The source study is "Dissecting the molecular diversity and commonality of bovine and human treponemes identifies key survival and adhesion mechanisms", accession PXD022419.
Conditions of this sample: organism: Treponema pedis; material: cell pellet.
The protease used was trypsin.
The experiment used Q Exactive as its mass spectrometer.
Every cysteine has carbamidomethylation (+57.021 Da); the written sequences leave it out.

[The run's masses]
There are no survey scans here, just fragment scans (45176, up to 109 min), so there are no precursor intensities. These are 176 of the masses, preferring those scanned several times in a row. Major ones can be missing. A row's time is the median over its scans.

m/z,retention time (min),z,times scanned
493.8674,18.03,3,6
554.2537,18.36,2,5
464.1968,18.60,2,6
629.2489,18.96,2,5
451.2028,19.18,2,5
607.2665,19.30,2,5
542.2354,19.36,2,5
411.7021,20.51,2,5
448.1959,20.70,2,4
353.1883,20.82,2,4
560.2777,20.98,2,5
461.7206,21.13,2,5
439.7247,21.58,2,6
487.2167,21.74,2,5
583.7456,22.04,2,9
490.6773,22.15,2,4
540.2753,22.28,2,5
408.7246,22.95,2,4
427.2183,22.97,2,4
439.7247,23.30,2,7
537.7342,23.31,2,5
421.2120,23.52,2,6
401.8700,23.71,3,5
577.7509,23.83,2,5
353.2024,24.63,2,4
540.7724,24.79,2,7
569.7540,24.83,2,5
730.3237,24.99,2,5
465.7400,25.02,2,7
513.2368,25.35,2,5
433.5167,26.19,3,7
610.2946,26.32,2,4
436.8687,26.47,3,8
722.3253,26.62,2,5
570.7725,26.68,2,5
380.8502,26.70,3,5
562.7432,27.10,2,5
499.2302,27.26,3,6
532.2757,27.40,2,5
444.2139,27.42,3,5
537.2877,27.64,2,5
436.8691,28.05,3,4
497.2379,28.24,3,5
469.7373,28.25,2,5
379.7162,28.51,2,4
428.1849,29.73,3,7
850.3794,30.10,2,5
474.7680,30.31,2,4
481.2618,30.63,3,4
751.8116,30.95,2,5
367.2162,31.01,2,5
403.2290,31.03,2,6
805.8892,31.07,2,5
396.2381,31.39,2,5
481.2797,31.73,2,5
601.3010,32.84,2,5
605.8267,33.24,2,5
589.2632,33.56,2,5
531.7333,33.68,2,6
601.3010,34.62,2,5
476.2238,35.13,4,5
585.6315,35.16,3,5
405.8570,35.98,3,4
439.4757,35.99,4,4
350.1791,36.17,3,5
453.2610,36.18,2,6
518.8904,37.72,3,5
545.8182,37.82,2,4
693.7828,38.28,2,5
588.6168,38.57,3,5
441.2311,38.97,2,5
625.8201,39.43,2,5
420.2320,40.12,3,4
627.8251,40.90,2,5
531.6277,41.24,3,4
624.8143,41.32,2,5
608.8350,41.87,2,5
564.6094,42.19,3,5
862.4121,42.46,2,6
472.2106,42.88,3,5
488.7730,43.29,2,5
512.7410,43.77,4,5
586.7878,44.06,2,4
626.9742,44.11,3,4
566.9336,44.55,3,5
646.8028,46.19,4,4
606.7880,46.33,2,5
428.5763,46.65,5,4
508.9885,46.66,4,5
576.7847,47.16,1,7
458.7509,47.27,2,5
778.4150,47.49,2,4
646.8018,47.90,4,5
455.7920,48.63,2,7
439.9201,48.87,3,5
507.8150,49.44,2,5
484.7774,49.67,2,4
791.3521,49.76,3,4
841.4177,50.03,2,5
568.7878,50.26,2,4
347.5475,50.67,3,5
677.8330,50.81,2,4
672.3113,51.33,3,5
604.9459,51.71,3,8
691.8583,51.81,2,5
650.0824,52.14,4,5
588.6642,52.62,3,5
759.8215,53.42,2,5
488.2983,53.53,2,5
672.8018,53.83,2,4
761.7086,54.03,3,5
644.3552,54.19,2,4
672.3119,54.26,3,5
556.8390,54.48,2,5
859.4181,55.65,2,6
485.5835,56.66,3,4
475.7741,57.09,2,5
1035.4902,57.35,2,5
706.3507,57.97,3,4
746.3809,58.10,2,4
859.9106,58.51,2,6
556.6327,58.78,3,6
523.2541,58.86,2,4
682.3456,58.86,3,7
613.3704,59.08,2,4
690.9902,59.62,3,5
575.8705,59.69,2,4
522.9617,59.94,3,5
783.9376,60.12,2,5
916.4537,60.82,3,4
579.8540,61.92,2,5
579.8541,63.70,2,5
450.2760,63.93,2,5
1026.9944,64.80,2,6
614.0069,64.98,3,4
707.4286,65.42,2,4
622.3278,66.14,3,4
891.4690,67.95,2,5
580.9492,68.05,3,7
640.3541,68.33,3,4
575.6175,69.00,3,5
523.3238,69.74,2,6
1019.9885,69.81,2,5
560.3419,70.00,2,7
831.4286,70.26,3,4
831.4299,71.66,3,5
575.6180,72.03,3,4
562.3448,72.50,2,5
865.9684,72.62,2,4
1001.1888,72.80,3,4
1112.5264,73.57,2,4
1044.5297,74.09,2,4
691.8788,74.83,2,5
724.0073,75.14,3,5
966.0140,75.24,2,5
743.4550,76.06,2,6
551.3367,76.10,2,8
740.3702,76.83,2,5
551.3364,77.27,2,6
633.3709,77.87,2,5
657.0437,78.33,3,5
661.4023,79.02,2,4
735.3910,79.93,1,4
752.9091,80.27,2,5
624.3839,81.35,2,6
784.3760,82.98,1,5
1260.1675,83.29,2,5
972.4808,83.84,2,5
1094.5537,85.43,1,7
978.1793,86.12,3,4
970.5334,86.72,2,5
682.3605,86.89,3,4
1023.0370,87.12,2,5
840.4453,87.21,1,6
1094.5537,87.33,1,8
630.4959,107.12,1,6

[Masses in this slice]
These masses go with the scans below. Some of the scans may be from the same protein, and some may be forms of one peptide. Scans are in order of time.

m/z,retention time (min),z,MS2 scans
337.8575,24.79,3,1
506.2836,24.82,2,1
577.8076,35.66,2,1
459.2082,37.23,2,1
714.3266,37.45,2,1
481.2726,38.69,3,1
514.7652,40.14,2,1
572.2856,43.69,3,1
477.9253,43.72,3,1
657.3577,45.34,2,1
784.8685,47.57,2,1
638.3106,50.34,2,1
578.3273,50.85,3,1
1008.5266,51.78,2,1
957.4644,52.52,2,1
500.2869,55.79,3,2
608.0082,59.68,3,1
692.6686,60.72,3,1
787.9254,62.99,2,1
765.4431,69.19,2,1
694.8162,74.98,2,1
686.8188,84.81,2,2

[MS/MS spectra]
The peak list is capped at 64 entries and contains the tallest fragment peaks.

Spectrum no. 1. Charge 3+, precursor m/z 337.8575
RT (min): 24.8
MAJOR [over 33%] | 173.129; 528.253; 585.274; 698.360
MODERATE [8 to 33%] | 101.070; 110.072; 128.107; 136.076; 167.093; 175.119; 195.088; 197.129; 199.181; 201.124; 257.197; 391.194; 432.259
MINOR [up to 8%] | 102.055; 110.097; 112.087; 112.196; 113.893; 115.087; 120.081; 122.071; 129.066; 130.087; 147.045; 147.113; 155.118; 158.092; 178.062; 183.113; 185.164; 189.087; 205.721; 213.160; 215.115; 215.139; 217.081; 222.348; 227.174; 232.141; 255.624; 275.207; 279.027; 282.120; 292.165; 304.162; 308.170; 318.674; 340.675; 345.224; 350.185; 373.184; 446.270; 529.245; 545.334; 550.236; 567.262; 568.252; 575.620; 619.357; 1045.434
Explained peaks: 102.055 [immonium E] | 110.072 [immonium H] | 112.087 [immonium R-NH3] | 158.092 [y1-NH3] | 167.093 [internal GH-CO] | 173.129 [a2] | 175.119 [y1] | 183.113 [b2-H2O] | 185.164 [internal VI-CO] | 189.087 [internal SE-CO] | 195.088 [internal GH] | 199.181 [internal IL-CO] | 201.124 [b2] | 213.160 [internal VI] | 217.081 [internal SE] | 227.174 [internal IL] | 255.624 [y4-H2O 2+] | 282.120 [internal GHS] | 304.162 [y2] | 308.170 [internal LGH] | 340.675 [y6-H2O 2+] | 373.184 [y3-H2O] | 391.194 [y3] | 528.253 [y4] | 567.262 [y5-H2O] | 568.252 [y5-NH3] | 585.274 [y5] | 698.360 [y6]
Leading candidate: TVILGHSER
Reliability: 99%

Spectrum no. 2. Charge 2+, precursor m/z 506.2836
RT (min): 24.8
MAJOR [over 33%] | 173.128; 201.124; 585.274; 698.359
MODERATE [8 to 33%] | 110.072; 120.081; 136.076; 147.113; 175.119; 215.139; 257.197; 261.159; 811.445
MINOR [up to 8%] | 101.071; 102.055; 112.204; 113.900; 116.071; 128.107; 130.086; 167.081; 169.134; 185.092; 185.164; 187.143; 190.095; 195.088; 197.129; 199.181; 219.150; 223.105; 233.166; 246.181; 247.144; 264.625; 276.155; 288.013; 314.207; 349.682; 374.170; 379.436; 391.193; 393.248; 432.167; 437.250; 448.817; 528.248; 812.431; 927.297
Same neutral mass as scan 1, in a different charge state and at about the same time. The peaks in common include that scan's b2, y1, y3, y4, y5 and y6.
Explained peaks: 102.055 [immonium E] | 110.072 [immonium H] | 173.128 [a2] | 175.119 [y1] | 195.088 [internal GH] | 201.124 [b2] | 314.207 [b3] | 349.682 [y6 2+] | 374.170 [y3-NH3] | 391.193 [y3] | 528.248 [y4] | 585.274 [y5] | 698.359 [y6] | 811.445 [y7]
Leading candidate: TVILGHSER
Reliability: 99%

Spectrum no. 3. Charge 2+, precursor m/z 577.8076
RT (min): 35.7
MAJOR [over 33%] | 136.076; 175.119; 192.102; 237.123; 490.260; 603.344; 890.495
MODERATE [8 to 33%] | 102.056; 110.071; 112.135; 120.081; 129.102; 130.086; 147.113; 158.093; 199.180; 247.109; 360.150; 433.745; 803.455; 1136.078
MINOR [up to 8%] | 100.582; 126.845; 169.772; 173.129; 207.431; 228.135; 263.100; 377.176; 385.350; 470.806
Explained peaks: 136.076 [immonium Y] | 158.093 [y1-NH3] | 175.119 [y1] | 237.123 [a2] | 247.109 [b2-H2O] | 360.150 [y3-NH3] | 377.176 [y3] | 490.260 [y4] | 603.344 [y5] | 803.455 [y7] | 890.495 [y8]
Leading candidate: YTSSIIISDR
Reliability: 99%

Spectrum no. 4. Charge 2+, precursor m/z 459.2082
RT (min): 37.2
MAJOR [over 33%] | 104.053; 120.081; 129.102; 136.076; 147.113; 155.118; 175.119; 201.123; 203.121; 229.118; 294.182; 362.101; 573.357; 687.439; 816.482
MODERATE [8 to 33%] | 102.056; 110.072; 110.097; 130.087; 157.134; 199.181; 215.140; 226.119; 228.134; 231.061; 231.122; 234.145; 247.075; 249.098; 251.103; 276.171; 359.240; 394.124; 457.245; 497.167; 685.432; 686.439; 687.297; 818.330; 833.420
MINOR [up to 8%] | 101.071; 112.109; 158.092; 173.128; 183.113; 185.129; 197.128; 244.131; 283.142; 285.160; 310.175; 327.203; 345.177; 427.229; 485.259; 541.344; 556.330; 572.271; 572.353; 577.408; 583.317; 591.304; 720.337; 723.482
Explained peaks: 104.053 [immonium M] | 120.081 [immonium F] | 129.102 [y1-H2O] | 130.087 [y1-NH3] | 136.076 [immonium Y] | 147.113 [y1] | 203.121 [a2] | 276.171 [y2-H2O] | 294.182 [y2] | 362.101 [internal MDD] | 394.124 [internal DDY] | 457.245 [y3] | 572.271 [y4] | 687.297 [y5]
Leading candidate: VMDDYFK
Reliability: 99%

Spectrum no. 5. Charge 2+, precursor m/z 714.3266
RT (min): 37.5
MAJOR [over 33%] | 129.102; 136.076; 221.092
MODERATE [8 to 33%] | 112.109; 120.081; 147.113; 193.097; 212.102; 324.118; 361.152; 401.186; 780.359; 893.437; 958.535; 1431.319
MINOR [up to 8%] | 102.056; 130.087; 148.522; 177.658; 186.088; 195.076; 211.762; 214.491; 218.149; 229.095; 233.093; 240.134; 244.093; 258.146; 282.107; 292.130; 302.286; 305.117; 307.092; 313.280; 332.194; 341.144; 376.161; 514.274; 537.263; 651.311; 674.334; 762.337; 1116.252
Explained peaks: 102.056 [immonium E] | 120.081 [immonium F] | 129.102 [y1-H2O] | 130.087 [y1-NH3] | 136.076 [immonium Y] | 147.113 [y1] | 186.088 [internal AN] | 193.097 [a2] | 221.092 [b2] | 229.095 [internal NN] | 244.093 [internal NE] | 258.146 [y2-H2O] | 292.130 [b3] | 376.161 [internal NNF] | 537.263 [y4] | 651.311 [y5] | 762.337 [y6-H2O] | 780.359 [y6] | 893.437 [y7]
Leading candidate: YGANELENNFEK
Reliability: 99%

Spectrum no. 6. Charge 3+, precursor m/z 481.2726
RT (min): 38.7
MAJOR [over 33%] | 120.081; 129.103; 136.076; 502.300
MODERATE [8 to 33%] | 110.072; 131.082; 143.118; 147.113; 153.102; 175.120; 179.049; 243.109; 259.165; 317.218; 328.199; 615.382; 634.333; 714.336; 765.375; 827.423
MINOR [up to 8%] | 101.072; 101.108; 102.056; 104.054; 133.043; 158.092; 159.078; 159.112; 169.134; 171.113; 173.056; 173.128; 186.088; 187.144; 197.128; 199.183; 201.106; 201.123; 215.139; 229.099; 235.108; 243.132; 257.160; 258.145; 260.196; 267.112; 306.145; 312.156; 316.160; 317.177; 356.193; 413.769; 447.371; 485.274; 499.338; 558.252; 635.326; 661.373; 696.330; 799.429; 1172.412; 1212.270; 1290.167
Explained peaks: 101.108 [a1] | 102.056 [immonium E] | 129.103 [y1-H2O] | 147.113 [y1] | 159.112 [y3 2+] | 186.088 [internal GGA] | 243.109 [internal GGAG] | 258.145 [b2] | 260.196 [y2] | 317.218 [y3] | 485.274 [b4] | 502.300 [y6] | 615.382 [y7] | 696.330 [b7-H2O] | 714.336 [b7] | 799.429 [a8] | 827.423 [b8]
Leading candidate: KENIDGGLIGGAGLK
Reliability: 99%

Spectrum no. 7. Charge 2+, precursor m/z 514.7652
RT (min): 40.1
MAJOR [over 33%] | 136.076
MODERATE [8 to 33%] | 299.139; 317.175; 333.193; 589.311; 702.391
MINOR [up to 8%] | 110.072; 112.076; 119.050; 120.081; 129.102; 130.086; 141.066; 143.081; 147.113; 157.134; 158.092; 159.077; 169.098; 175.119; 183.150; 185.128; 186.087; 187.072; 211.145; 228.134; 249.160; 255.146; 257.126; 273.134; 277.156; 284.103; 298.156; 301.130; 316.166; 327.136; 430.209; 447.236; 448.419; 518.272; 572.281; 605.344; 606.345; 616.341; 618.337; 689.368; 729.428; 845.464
Explained peaks: 129.102 [y1-H2O] | 130.086 [y1-NH3] | 136.076 [immonium Y] | 143.081 [internal AA] | 147.113 [y1] | 157.134 [internal IA-CO] | 158.092 [internal AN-CO] | 185.128 [internal IA] | 186.087 [internal AN] | 249.160 [internal YI-CO] | 257.126 [internal AAN] | 273.134 [internal NW-CO] | 277.156 [internal YI] | 299.139 [a2] | 301.130 [internal NW] | 316.166 [y2-NH3] | 327.136 [b2] | 333.193 [y2] | 430.209 [y3-NH3] | 447.236 [y3] | 518.272 [y4] | 572.281 [y5-NH3] | 589.311 [y5] | 702.391 [y6]
Leading candidate: YYIAANWK
Reliability: 99%

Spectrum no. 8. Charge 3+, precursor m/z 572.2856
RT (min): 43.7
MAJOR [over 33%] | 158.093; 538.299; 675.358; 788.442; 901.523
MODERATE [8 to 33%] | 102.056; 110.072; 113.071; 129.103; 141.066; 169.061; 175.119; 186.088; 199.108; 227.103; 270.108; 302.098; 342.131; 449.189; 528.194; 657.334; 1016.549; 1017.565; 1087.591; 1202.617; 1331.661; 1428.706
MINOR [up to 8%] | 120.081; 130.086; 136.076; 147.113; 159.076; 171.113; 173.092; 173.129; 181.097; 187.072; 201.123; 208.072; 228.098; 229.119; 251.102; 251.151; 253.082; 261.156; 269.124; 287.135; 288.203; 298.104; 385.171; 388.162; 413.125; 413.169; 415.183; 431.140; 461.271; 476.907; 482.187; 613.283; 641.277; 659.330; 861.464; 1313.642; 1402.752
Explained peaks: 102.056 [immonium E] | 110.072 [immonium H] | 136.076 [immonium Y] | 158.093 [a2] | 159.076 [internal DA-CO] | 169.061 [b2-NH3] | 171.113 [internal TP-CO] | 173.092 [internal AT] | 175.119 [y1] | 181.097 [internal TP-H2O] | 186.088 [b2] | 187.072 [internal DA] | 199.108 [internal TP] | 201.123 [internal DL-CO] | 227.103 [internal PE] | 229.119 [internal DL] | 251.102 [internal SY] | 251.151 [internal IH] | 269.124 [b3-H2O] | 270.108 [b3-NH3] | 287.135 [b3] | 288.203 [y2] | 302.098 [internal DAD] | 342.131 [internal PED] | 388.162 [internal HSY] | 413.169 [internal PEDA] | 415.183 [internal DADL] | 431.140 [internal EDAD] | 476.907 [y12 3+] | 528.194 [internal PEDAD] | 538.299 [y4] | 641.277 [internal PEDADL] | 675.358 [y5] | 788.442 [y6] | 901.523 [y7] | 1016.549 [y8] | 1087.591 [y9] | 1202.617 [y10] | 1313.642 [y11-H2O] | 1331.661 [y11] | 1428.706 [y12]
Leading candidate: NATPEDADLIHSYIR
Reliability: 99%

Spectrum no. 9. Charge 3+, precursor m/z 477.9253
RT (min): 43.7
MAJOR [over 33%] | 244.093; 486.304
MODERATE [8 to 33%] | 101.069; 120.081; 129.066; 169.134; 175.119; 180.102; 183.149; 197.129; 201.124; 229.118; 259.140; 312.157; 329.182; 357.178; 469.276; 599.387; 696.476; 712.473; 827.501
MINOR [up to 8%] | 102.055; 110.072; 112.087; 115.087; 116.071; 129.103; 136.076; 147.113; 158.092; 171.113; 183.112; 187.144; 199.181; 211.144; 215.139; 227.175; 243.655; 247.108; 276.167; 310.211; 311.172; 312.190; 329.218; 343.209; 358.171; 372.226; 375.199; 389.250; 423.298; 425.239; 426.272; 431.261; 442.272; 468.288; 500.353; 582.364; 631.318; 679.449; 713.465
Explained peaks: 102.055 [immonium E] | 112.087 [immonium R-NH3] | 120.081 [immonium F] | 158.092 [y1-NH3] | 175.119 [y1] | 358.171 [y3-NH3] | 375.199 [y3] | 631.318 [b5]
Leading candidate: TFRPEIEALAER
Reliability: 90%
Further peaks fit a co-eluting peptide: GADLLPLTR (2+, m/z 478.28): 129.066 [b2] | 244.093 [b3] | 276.167 [y2] | 357.178 [b4] | 389.250 [y3] | 486.304 [y4] | 599.387 [y5] | 712.473 [y6] | 827.501 [y7]

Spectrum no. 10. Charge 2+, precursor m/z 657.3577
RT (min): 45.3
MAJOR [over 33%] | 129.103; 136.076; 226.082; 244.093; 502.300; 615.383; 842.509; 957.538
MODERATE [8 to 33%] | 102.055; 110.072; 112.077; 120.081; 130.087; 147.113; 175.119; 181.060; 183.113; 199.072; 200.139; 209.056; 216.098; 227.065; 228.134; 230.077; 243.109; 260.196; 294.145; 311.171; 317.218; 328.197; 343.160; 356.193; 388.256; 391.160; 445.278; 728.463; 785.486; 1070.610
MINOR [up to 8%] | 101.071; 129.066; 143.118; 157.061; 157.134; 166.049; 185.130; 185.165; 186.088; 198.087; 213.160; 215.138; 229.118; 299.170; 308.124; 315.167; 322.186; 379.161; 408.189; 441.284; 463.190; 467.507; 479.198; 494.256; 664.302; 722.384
Against scan 6, this peptide measures about 128.10 Da lighter. Shared peaks include scan 6's y1, y2, y3, y6 and y7.
Explained peaks: 101.071 [internal GA-CO] | 102.055 [a1] | 129.066 [internal GA] | 129.103 [y1-H2O] | 130.087 [y1-NH3] | 147.113 [y1] | 186.088 [internal GGA] | 200.139 [internal NI-CO] | 216.098 [a2] | 226.082 [b2-H2O] | 227.065 [b2-NH3] | 228.134 [internal NI] | 229.118 [internal ID] | 230.077 [internal DGG] | 243.109 [internal GGAG] | 244.093 [b2] | 260.196 [y2] | 299.170 [internal IGGA] | 317.218 [y3] | 343.160 [internal NID] | 388.256 [y4] | 445.278 [y5] | 502.300 [y6] | 615.383 [y7] | 728.463 [y8] | 785.486 [y9] | 842.509 [y10] | 957.538 [y11] | 1070.610 [y12]
Leading candidate: ENIDGGLIGGAGLK
Reliability: 99%

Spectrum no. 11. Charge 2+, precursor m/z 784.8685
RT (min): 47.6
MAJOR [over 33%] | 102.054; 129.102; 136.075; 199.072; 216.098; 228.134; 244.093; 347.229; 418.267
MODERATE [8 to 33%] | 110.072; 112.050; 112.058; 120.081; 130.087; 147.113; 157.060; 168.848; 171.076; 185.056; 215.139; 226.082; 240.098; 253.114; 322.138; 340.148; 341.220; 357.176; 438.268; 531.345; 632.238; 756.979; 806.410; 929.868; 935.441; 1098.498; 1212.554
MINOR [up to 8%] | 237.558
Explained peaks: 102.054 [immonium E] | 129.102 [y1-H2O] | 130.087 [y1-NH3] | 136.075 [immonium Y] | 147.113 [y1] | 216.098 [a2] | 226.082 [b2-H2O] | 228.134 [internal LN] | 244.093 [b2] | 340.148 [b3-NH3] | 347.229 [y3] | 357.176 [b3] | 418.267 [y4] | 531.345 [y5] | 806.410 [y7] | 935.441 [y8] | 1098.498 [y9] | 1212.554 [y10]
Leading candidate: NELNYEDCIASLK
Reliability: 99%

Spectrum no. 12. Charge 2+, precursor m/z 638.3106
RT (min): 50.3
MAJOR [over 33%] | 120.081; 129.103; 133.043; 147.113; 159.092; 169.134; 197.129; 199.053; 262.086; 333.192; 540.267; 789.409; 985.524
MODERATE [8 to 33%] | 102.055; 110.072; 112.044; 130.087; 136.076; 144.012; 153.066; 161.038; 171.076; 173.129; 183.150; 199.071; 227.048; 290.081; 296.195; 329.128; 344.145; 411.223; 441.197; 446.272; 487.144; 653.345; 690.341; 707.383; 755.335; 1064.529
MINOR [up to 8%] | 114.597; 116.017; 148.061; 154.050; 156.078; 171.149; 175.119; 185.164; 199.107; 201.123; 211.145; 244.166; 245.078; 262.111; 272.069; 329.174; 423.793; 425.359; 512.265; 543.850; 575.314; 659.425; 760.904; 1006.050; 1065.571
Explained peaks: -
Leading candidate: not identified

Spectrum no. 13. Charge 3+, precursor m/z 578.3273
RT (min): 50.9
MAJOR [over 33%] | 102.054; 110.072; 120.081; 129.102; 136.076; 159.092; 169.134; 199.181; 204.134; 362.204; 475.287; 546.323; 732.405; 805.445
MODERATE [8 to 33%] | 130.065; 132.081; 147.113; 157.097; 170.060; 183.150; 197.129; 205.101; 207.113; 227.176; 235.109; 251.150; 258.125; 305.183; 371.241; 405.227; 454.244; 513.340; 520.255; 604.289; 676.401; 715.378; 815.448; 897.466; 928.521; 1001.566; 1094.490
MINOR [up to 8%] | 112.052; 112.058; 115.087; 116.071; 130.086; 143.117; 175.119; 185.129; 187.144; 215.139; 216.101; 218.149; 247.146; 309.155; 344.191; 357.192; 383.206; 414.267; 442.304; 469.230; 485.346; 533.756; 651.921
Explained peaks: 102.054 [immonium E] | 129.102 [y1-H2O] | 130.086 [y1-NH3] | 136.076 [immonium Y] | 147.113 [y1] | 159.092 [immonium W] | 169.134 [internal PV-CO] | 185.129 [internal IA] | 187.144 [internal TI-CO] | 197.129 [internal PV] | 204.134 [y2] | 207.113 [internal AY-CO] | 215.139 [internal TI] | 235.109 [internal AY] | 258.125 [internal WA] | 305.183 [y3] | 344.191 [y4-H2O] | 357.192 [internal VWA] | 362.204 [y4] | 383.206 [internal PVW] | 442.304 [b4] | 454.244 [internal PVWA] | 475.287 [y5] | 485.346 [a5] | 513.340 [b5] | 546.323 [y6] | 676.401 [b6] | 715.378 [y7-NH3] | 732.405 [y7] | 805.445 [b7] | 928.521 [y9] | 1001.566 [b9]
Leading candidate: KVTIAYEPVWAIGTGK
Reliability: 99%

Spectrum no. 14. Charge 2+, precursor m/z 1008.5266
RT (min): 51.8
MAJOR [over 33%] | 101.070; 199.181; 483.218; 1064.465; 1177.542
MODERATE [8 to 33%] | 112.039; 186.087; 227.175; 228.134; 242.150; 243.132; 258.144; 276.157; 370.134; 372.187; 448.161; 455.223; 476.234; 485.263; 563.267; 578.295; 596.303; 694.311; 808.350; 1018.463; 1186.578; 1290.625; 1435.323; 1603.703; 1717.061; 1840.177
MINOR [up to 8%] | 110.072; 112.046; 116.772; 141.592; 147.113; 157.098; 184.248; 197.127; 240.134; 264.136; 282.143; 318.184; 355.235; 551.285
Explained peaks: 101.070 [immonium Q] | 147.113 [y1] | 186.087 [internal QG] | 199.181 [a2] | 227.175 [b2] | 228.134 [internal NI] | 242.150 [internal LQ] | 258.144 [y2-H2O] | 276.157 [y2] | 355.235 [b3] | 372.187 [internal GSNI] | 476.234 [y4] | 563.267 [y5] | 596.303 [b6-NH3] | 694.311 [y6] | 808.350 [y7] | 1064.465 [y10] | 1177.542 [y11] | 1290.625 [y12]
Leading candidate: ILQGSNILLGAQNMSAEEK
Reliability: 99%

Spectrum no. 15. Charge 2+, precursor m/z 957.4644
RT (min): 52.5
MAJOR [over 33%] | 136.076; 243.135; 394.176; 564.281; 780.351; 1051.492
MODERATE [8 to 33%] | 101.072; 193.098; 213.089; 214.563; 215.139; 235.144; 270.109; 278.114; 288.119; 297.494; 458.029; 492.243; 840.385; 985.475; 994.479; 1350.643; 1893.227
Explained peaks: 136.076 [immonium Y] | 215.139 [a2] | 243.135 [b2] | 270.109 [internal ETG-H2O] | 278.114 [internal GYG] | 288.119 [internal ETG] | 394.176 [y3] | 564.281 [y5] | 780.351 [y7] | 994.479 [y9] | 1350.643 [b13]
Leading candidate: IETGYGLEGTLTDAVCSK
Reliability: 90%

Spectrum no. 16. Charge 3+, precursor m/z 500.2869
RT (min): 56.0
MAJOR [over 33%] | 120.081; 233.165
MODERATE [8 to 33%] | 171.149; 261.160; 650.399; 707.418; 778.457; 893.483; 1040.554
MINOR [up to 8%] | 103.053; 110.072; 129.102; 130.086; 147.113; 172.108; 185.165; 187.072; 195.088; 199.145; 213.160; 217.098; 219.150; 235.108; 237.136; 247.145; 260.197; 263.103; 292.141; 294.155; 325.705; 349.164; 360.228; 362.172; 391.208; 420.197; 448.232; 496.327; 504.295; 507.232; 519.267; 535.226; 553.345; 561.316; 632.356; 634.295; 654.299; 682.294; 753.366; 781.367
Explained peaks: 110.072 [immonium H] | 120.081 [immonium F] | 129.102 [y1-H2O] | 130.086 [y1-NH3] | 147.113 [y1] | 171.149 [internal VV-CO] | 185.165 [internal LV-CO] | 187.072 [internal DA] | 195.088 [internal GH] | 199.145 [internal VV] | 213.160 [internal LV] | 219.150 [internal VF-CO] | 233.165 [a2] | 235.108 [internal FD-CO] | 237.136 [internal HV] | 247.145 [internal VF] | 260.197 [y2] | 261.160 [b2] | 263.103 [internal FD] | 292.141 [internal PGH] | 294.155 [internal GHV] | 325.705 [y6 2+] | 349.164 [internal GPGH] | 360.228 [b3] | 362.172 [internal VFD] | 391.208 [internal PGHV] | 496.327 [y4] | 504.295 [internal PGHVI] | 553.345 [y5] | 561.316 [y11-H2O 2+] | 650.399 [y6] | 707.418 [y7] | 778.457 [y8] | 893.483 [y9] | 1040.554 [y10]
Leading candidate: FLVVFDAGPGHVIK
Reliability: 99%

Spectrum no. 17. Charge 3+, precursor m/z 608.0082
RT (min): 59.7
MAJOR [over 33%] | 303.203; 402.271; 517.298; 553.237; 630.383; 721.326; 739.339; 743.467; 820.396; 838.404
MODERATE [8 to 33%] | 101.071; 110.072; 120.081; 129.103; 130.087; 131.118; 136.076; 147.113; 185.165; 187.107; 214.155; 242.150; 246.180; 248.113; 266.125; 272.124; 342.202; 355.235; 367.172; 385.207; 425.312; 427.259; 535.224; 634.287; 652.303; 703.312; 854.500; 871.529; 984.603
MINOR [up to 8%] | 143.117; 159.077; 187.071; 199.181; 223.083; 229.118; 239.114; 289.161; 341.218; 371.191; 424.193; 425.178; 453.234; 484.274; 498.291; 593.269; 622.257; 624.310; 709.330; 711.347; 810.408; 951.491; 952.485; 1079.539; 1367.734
Explained peaks: 101.071 [a2] | 110.072 [immonium H] | 129.103 [y1-H2O] | 130.087 [y1-NH3] | 147.113 [y1] | 159.077 [internal TG] | 187.071 [internal GE] | 187.107 [internal VS] | 214.155 [internal LQ-CO] | 229.118 [internal EV] | 239.114 [internal HT] | 242.150 [internal LQ] | 246.180 [y2] | 248.113 [b3-H2O] | 266.125 [b3] | 272.124 [internal DVG] | 303.203 [y3] | 341.218 [internal VLQ] | 342.202 [internal LLD] | 355.235 [internal LQL] | 367.172 [b4] | 371.191 [internal DVGV] | 385.207 [internal LDVG] | 402.271 [y4] | 424.193 [b5] | 425.178 [internal HTGE] | 427.259 [y8-H2O 2+] | 517.298 [y5] | 535.224 [b6-H2O] | 553.237 [b6] | 624.310 [a7] | 630.383 [y6] | 634.287 [b7-H2O] | 652.303 [b7] | 711.347 [a8] | 721.326 [b8-H2O] | 739.339 [b8] | 743.467 [y7] | 810.408 [a9] | 820.396 [b9-H2O] | 838.404 [b9] | 854.500 [y8-NH3] | 871.529 [y8] | 951.491 [b10] | 984.603 [y9] | 1079.539 [b11]
Leading candidate: GAHTGEVSVLQLLDVGVK
Reliability: 99%

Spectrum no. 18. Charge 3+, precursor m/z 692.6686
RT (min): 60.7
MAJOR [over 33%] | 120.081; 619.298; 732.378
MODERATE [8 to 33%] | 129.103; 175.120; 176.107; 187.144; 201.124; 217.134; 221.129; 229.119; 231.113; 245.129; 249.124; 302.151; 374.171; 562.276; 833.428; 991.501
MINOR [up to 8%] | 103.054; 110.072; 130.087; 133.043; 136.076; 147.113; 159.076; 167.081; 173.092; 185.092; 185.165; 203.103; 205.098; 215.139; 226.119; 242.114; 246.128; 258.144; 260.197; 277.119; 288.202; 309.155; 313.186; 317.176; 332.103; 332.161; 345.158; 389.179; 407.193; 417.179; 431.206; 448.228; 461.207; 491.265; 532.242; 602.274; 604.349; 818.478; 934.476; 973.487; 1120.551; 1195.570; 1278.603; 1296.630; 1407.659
Explained peaks: 120.081 [immonium F] | 133.043 [immonium C(cam)] | 159.076 [internal AS] | 167.081 [internal SP-H2O] | 173.092 [internal TA] | 175.120 [y1] | 185.092 [internal SP] | 187.144 [internal TI-CO] | 203.103 [internal TT] | 205.098 [internal GF] | 215.139 [internal TI] | 217.134 [internal PF-CO] | 221.129 [a2] | 231.113 [b2-H2O] | 245.129 [internal PF] | 249.124 [b2] | 277.119 [internal FE] | 288.202 [y2] | 302.151 [b3-H2O] | 332.103 [internal GNC] | 332.161 [internal SPF] | 374.171 [internal PFE] | 389.179 [b4-H2O] | 407.193 [b4] | 431.206 [y3-NH3] | 448.228 [y3] | 532.242 [internal PFETG] | 562.276 [y4] | 602.274 [y5-NH3] | 619.298 [y5] | 732.378 [y6] | 833.428 [y7] | 934.476 [y8] | 973.487 [y9-H2O] | 991.501 [y9] | 1120.551 [y10-H2O] | 1195.570 [y11] | 1278.603 [y12-H2O] | 1296.630 [y12] | 1407.659 [y13-H2O]
Leading candidate: FTASPFETGFGTTIGNCLR
Reliability: 99%

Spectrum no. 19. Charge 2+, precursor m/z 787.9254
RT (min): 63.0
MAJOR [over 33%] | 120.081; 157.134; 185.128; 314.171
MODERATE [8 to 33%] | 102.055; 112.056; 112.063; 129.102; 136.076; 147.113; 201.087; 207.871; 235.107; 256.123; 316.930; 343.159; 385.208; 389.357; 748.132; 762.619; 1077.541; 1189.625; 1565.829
Explained peaks: 102.055 [immonium E] | 120.081 [immonium F] | 129.102 [y1-H2O] | 147.113 [y1] | 157.134 [a2] | 185.128 [b2] | 201.087 [internal EA] | 314.171 [b3] | 343.159 [internal IDN] | 385.208 [b4]
Leading candidate: ALEAIDNLFEAQIK
Reliability: 90%

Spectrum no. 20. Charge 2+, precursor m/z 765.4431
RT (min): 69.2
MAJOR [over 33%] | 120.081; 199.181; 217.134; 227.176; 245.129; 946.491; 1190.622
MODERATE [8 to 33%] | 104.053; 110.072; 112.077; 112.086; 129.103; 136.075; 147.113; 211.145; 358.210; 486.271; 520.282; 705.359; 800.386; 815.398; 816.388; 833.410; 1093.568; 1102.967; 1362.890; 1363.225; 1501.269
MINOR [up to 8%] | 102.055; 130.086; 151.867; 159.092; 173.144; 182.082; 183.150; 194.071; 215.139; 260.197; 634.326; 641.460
Explained peaks: 102.055 [immonium E] | 104.053 [immonium M] | 120.081 [immonium F] | 129.103 [y1-H2O] | 130.086 [y1-NH3] | 147.113 [y1] | 183.150 [internal LP-CO] | 199.181 [a2] | 211.145 [internal LP] | 217.134 [internal PF-CO] | 227.176 [b2] | 245.129 [internal PF] | 260.197 [y2] | 358.210 [internal LPF] | 486.271 [internal PFIQ] | 520.282 [y4] | 634.326 [y5] | 705.359 [y6] | 815.398 [y7-H2O] | 816.388 [y7-NH3] | 833.410 [y7] | 946.491 [y8] | 1093.568 [y9] | 1190.622 [y10]
Leading candidate: LLLPFIQANEMLK
Reliability: 99%

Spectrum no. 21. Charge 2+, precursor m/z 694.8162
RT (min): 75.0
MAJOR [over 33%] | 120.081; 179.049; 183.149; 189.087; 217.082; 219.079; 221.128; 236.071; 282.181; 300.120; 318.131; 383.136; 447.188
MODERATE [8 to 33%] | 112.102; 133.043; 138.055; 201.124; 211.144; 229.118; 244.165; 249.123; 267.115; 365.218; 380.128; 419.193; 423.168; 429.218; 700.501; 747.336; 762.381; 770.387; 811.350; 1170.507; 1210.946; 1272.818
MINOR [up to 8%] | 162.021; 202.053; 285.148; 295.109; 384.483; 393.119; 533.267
Explained peaks: 120.081 [immonium F] | 133.043 [immonium C(cam)] | 179.049 [y1] | 183.149 [internal LP-CO] | 189.087 [a2] | 211.144 [internal LP] | 217.082 [b2] | 219.079 [internal AM(ox)] | 221.128 [internal TF-CO] | 236.071 [y2] | 249.123 [internal TF] | 282.181 [internal PIA] | 300.120 [b3-H2O] | 318.131 [b3] | 383.136 [y3] | 423.168 [internal AM(ox)FG] | 429.218 [internal PIAM(ox)] | 447.188 [b4-H2O] | 811.350 [y7]
Leading candidate: SETFLPIAM(ox)FGC
Reliability: 99%

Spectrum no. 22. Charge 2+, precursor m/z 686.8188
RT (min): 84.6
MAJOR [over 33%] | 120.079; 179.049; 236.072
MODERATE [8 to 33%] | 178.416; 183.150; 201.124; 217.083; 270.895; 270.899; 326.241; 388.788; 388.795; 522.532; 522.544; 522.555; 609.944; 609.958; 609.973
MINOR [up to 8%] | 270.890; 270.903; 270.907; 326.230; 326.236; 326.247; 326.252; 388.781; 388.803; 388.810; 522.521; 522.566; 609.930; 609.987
Against scan 21, the neutral mass is about 15.99 Da lighter. Shared peaks include that scan's b2, y1 and y2.
Explained peaks: 120.079 [immonium F] | 179.049 [y1] | 217.083 [b2] | 236.072 [y2]
Leading candidate: SETFLPIAMFGC
Reliability: 90%

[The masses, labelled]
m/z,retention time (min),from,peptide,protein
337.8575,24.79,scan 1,TVILGHSER,tpiA
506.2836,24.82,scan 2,TVILGHSER,tpiA
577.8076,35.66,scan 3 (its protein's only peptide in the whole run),YTSSIIISDR,Adenylate/guanylate cyclase catalytic (S6A8A3) (rests on one peptide)
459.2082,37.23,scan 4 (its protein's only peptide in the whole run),VMDDYFK,tuf (rests on one peptide)
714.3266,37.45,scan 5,YGANELENNFEK,ATPase AAA (S5ZJ35)
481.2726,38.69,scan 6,KENIDGGLIGGAGLK,tpiA
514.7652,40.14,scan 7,YYIAANWK,tpiA
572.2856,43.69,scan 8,NATPEDADLIHSYIR,tpiA
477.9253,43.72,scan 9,TFRPEIEALAER,ATPase AAA (S5ZJ35)
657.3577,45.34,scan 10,ENIDGGLIGGAGLK,tpiA
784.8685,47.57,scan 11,NELNYEDCIASLK,ATPase AAA (S5ZJ35)
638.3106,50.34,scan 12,not assigned,-
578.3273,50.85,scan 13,KVTIAYEPVWAIGTGK,tpiA
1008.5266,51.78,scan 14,ILQGSNILLGAQNMSAEEK,tpiA
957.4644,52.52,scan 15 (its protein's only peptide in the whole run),IETGYGLEGTLTDAVCSK,TPM domain-containing protein (S6A951) (rests on one peptide)
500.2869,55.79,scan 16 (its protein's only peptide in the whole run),FLVVFDAGPGHVIK,Lipoprotein (S6A2Q5) (rests on one peptide)
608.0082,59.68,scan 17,GAHTGEVSVLQLLDVGVK,tpiA
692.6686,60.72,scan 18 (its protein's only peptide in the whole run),FTASPFETGFGTTIGNCLR,rpoA (rests on one peptide)
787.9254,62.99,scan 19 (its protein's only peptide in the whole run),ALEAIDNLFEAQIK,Beta-lactamase (S6A7X9) (rests on one peptide)
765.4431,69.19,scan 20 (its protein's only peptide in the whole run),LLLPFIQANEMLK,ABC transporter (S6A8R3) (rests on one peptide)
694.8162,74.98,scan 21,SETFLPIAM(ox)FGC,tpiA
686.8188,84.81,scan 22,SETFLPIAMFGC,tpiA

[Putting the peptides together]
- Scans 1, 2, 6, 7, 8, 10, 13, 14, 17, 21 and 22: 9 peptides of Triosephosphate isomerase (tpiA, S6A998, Treponema pedis). These scans cover residues 4-11, 52-97, 160-190 and 224-250 of its 250 residues.
- Scans 5, 9 and 11: 3 peptides of ATPase AAA (TPE_0029, S5ZJ35, Treponema pedis). These scans cover residues 125-136 and 242-266 of its 537 residues.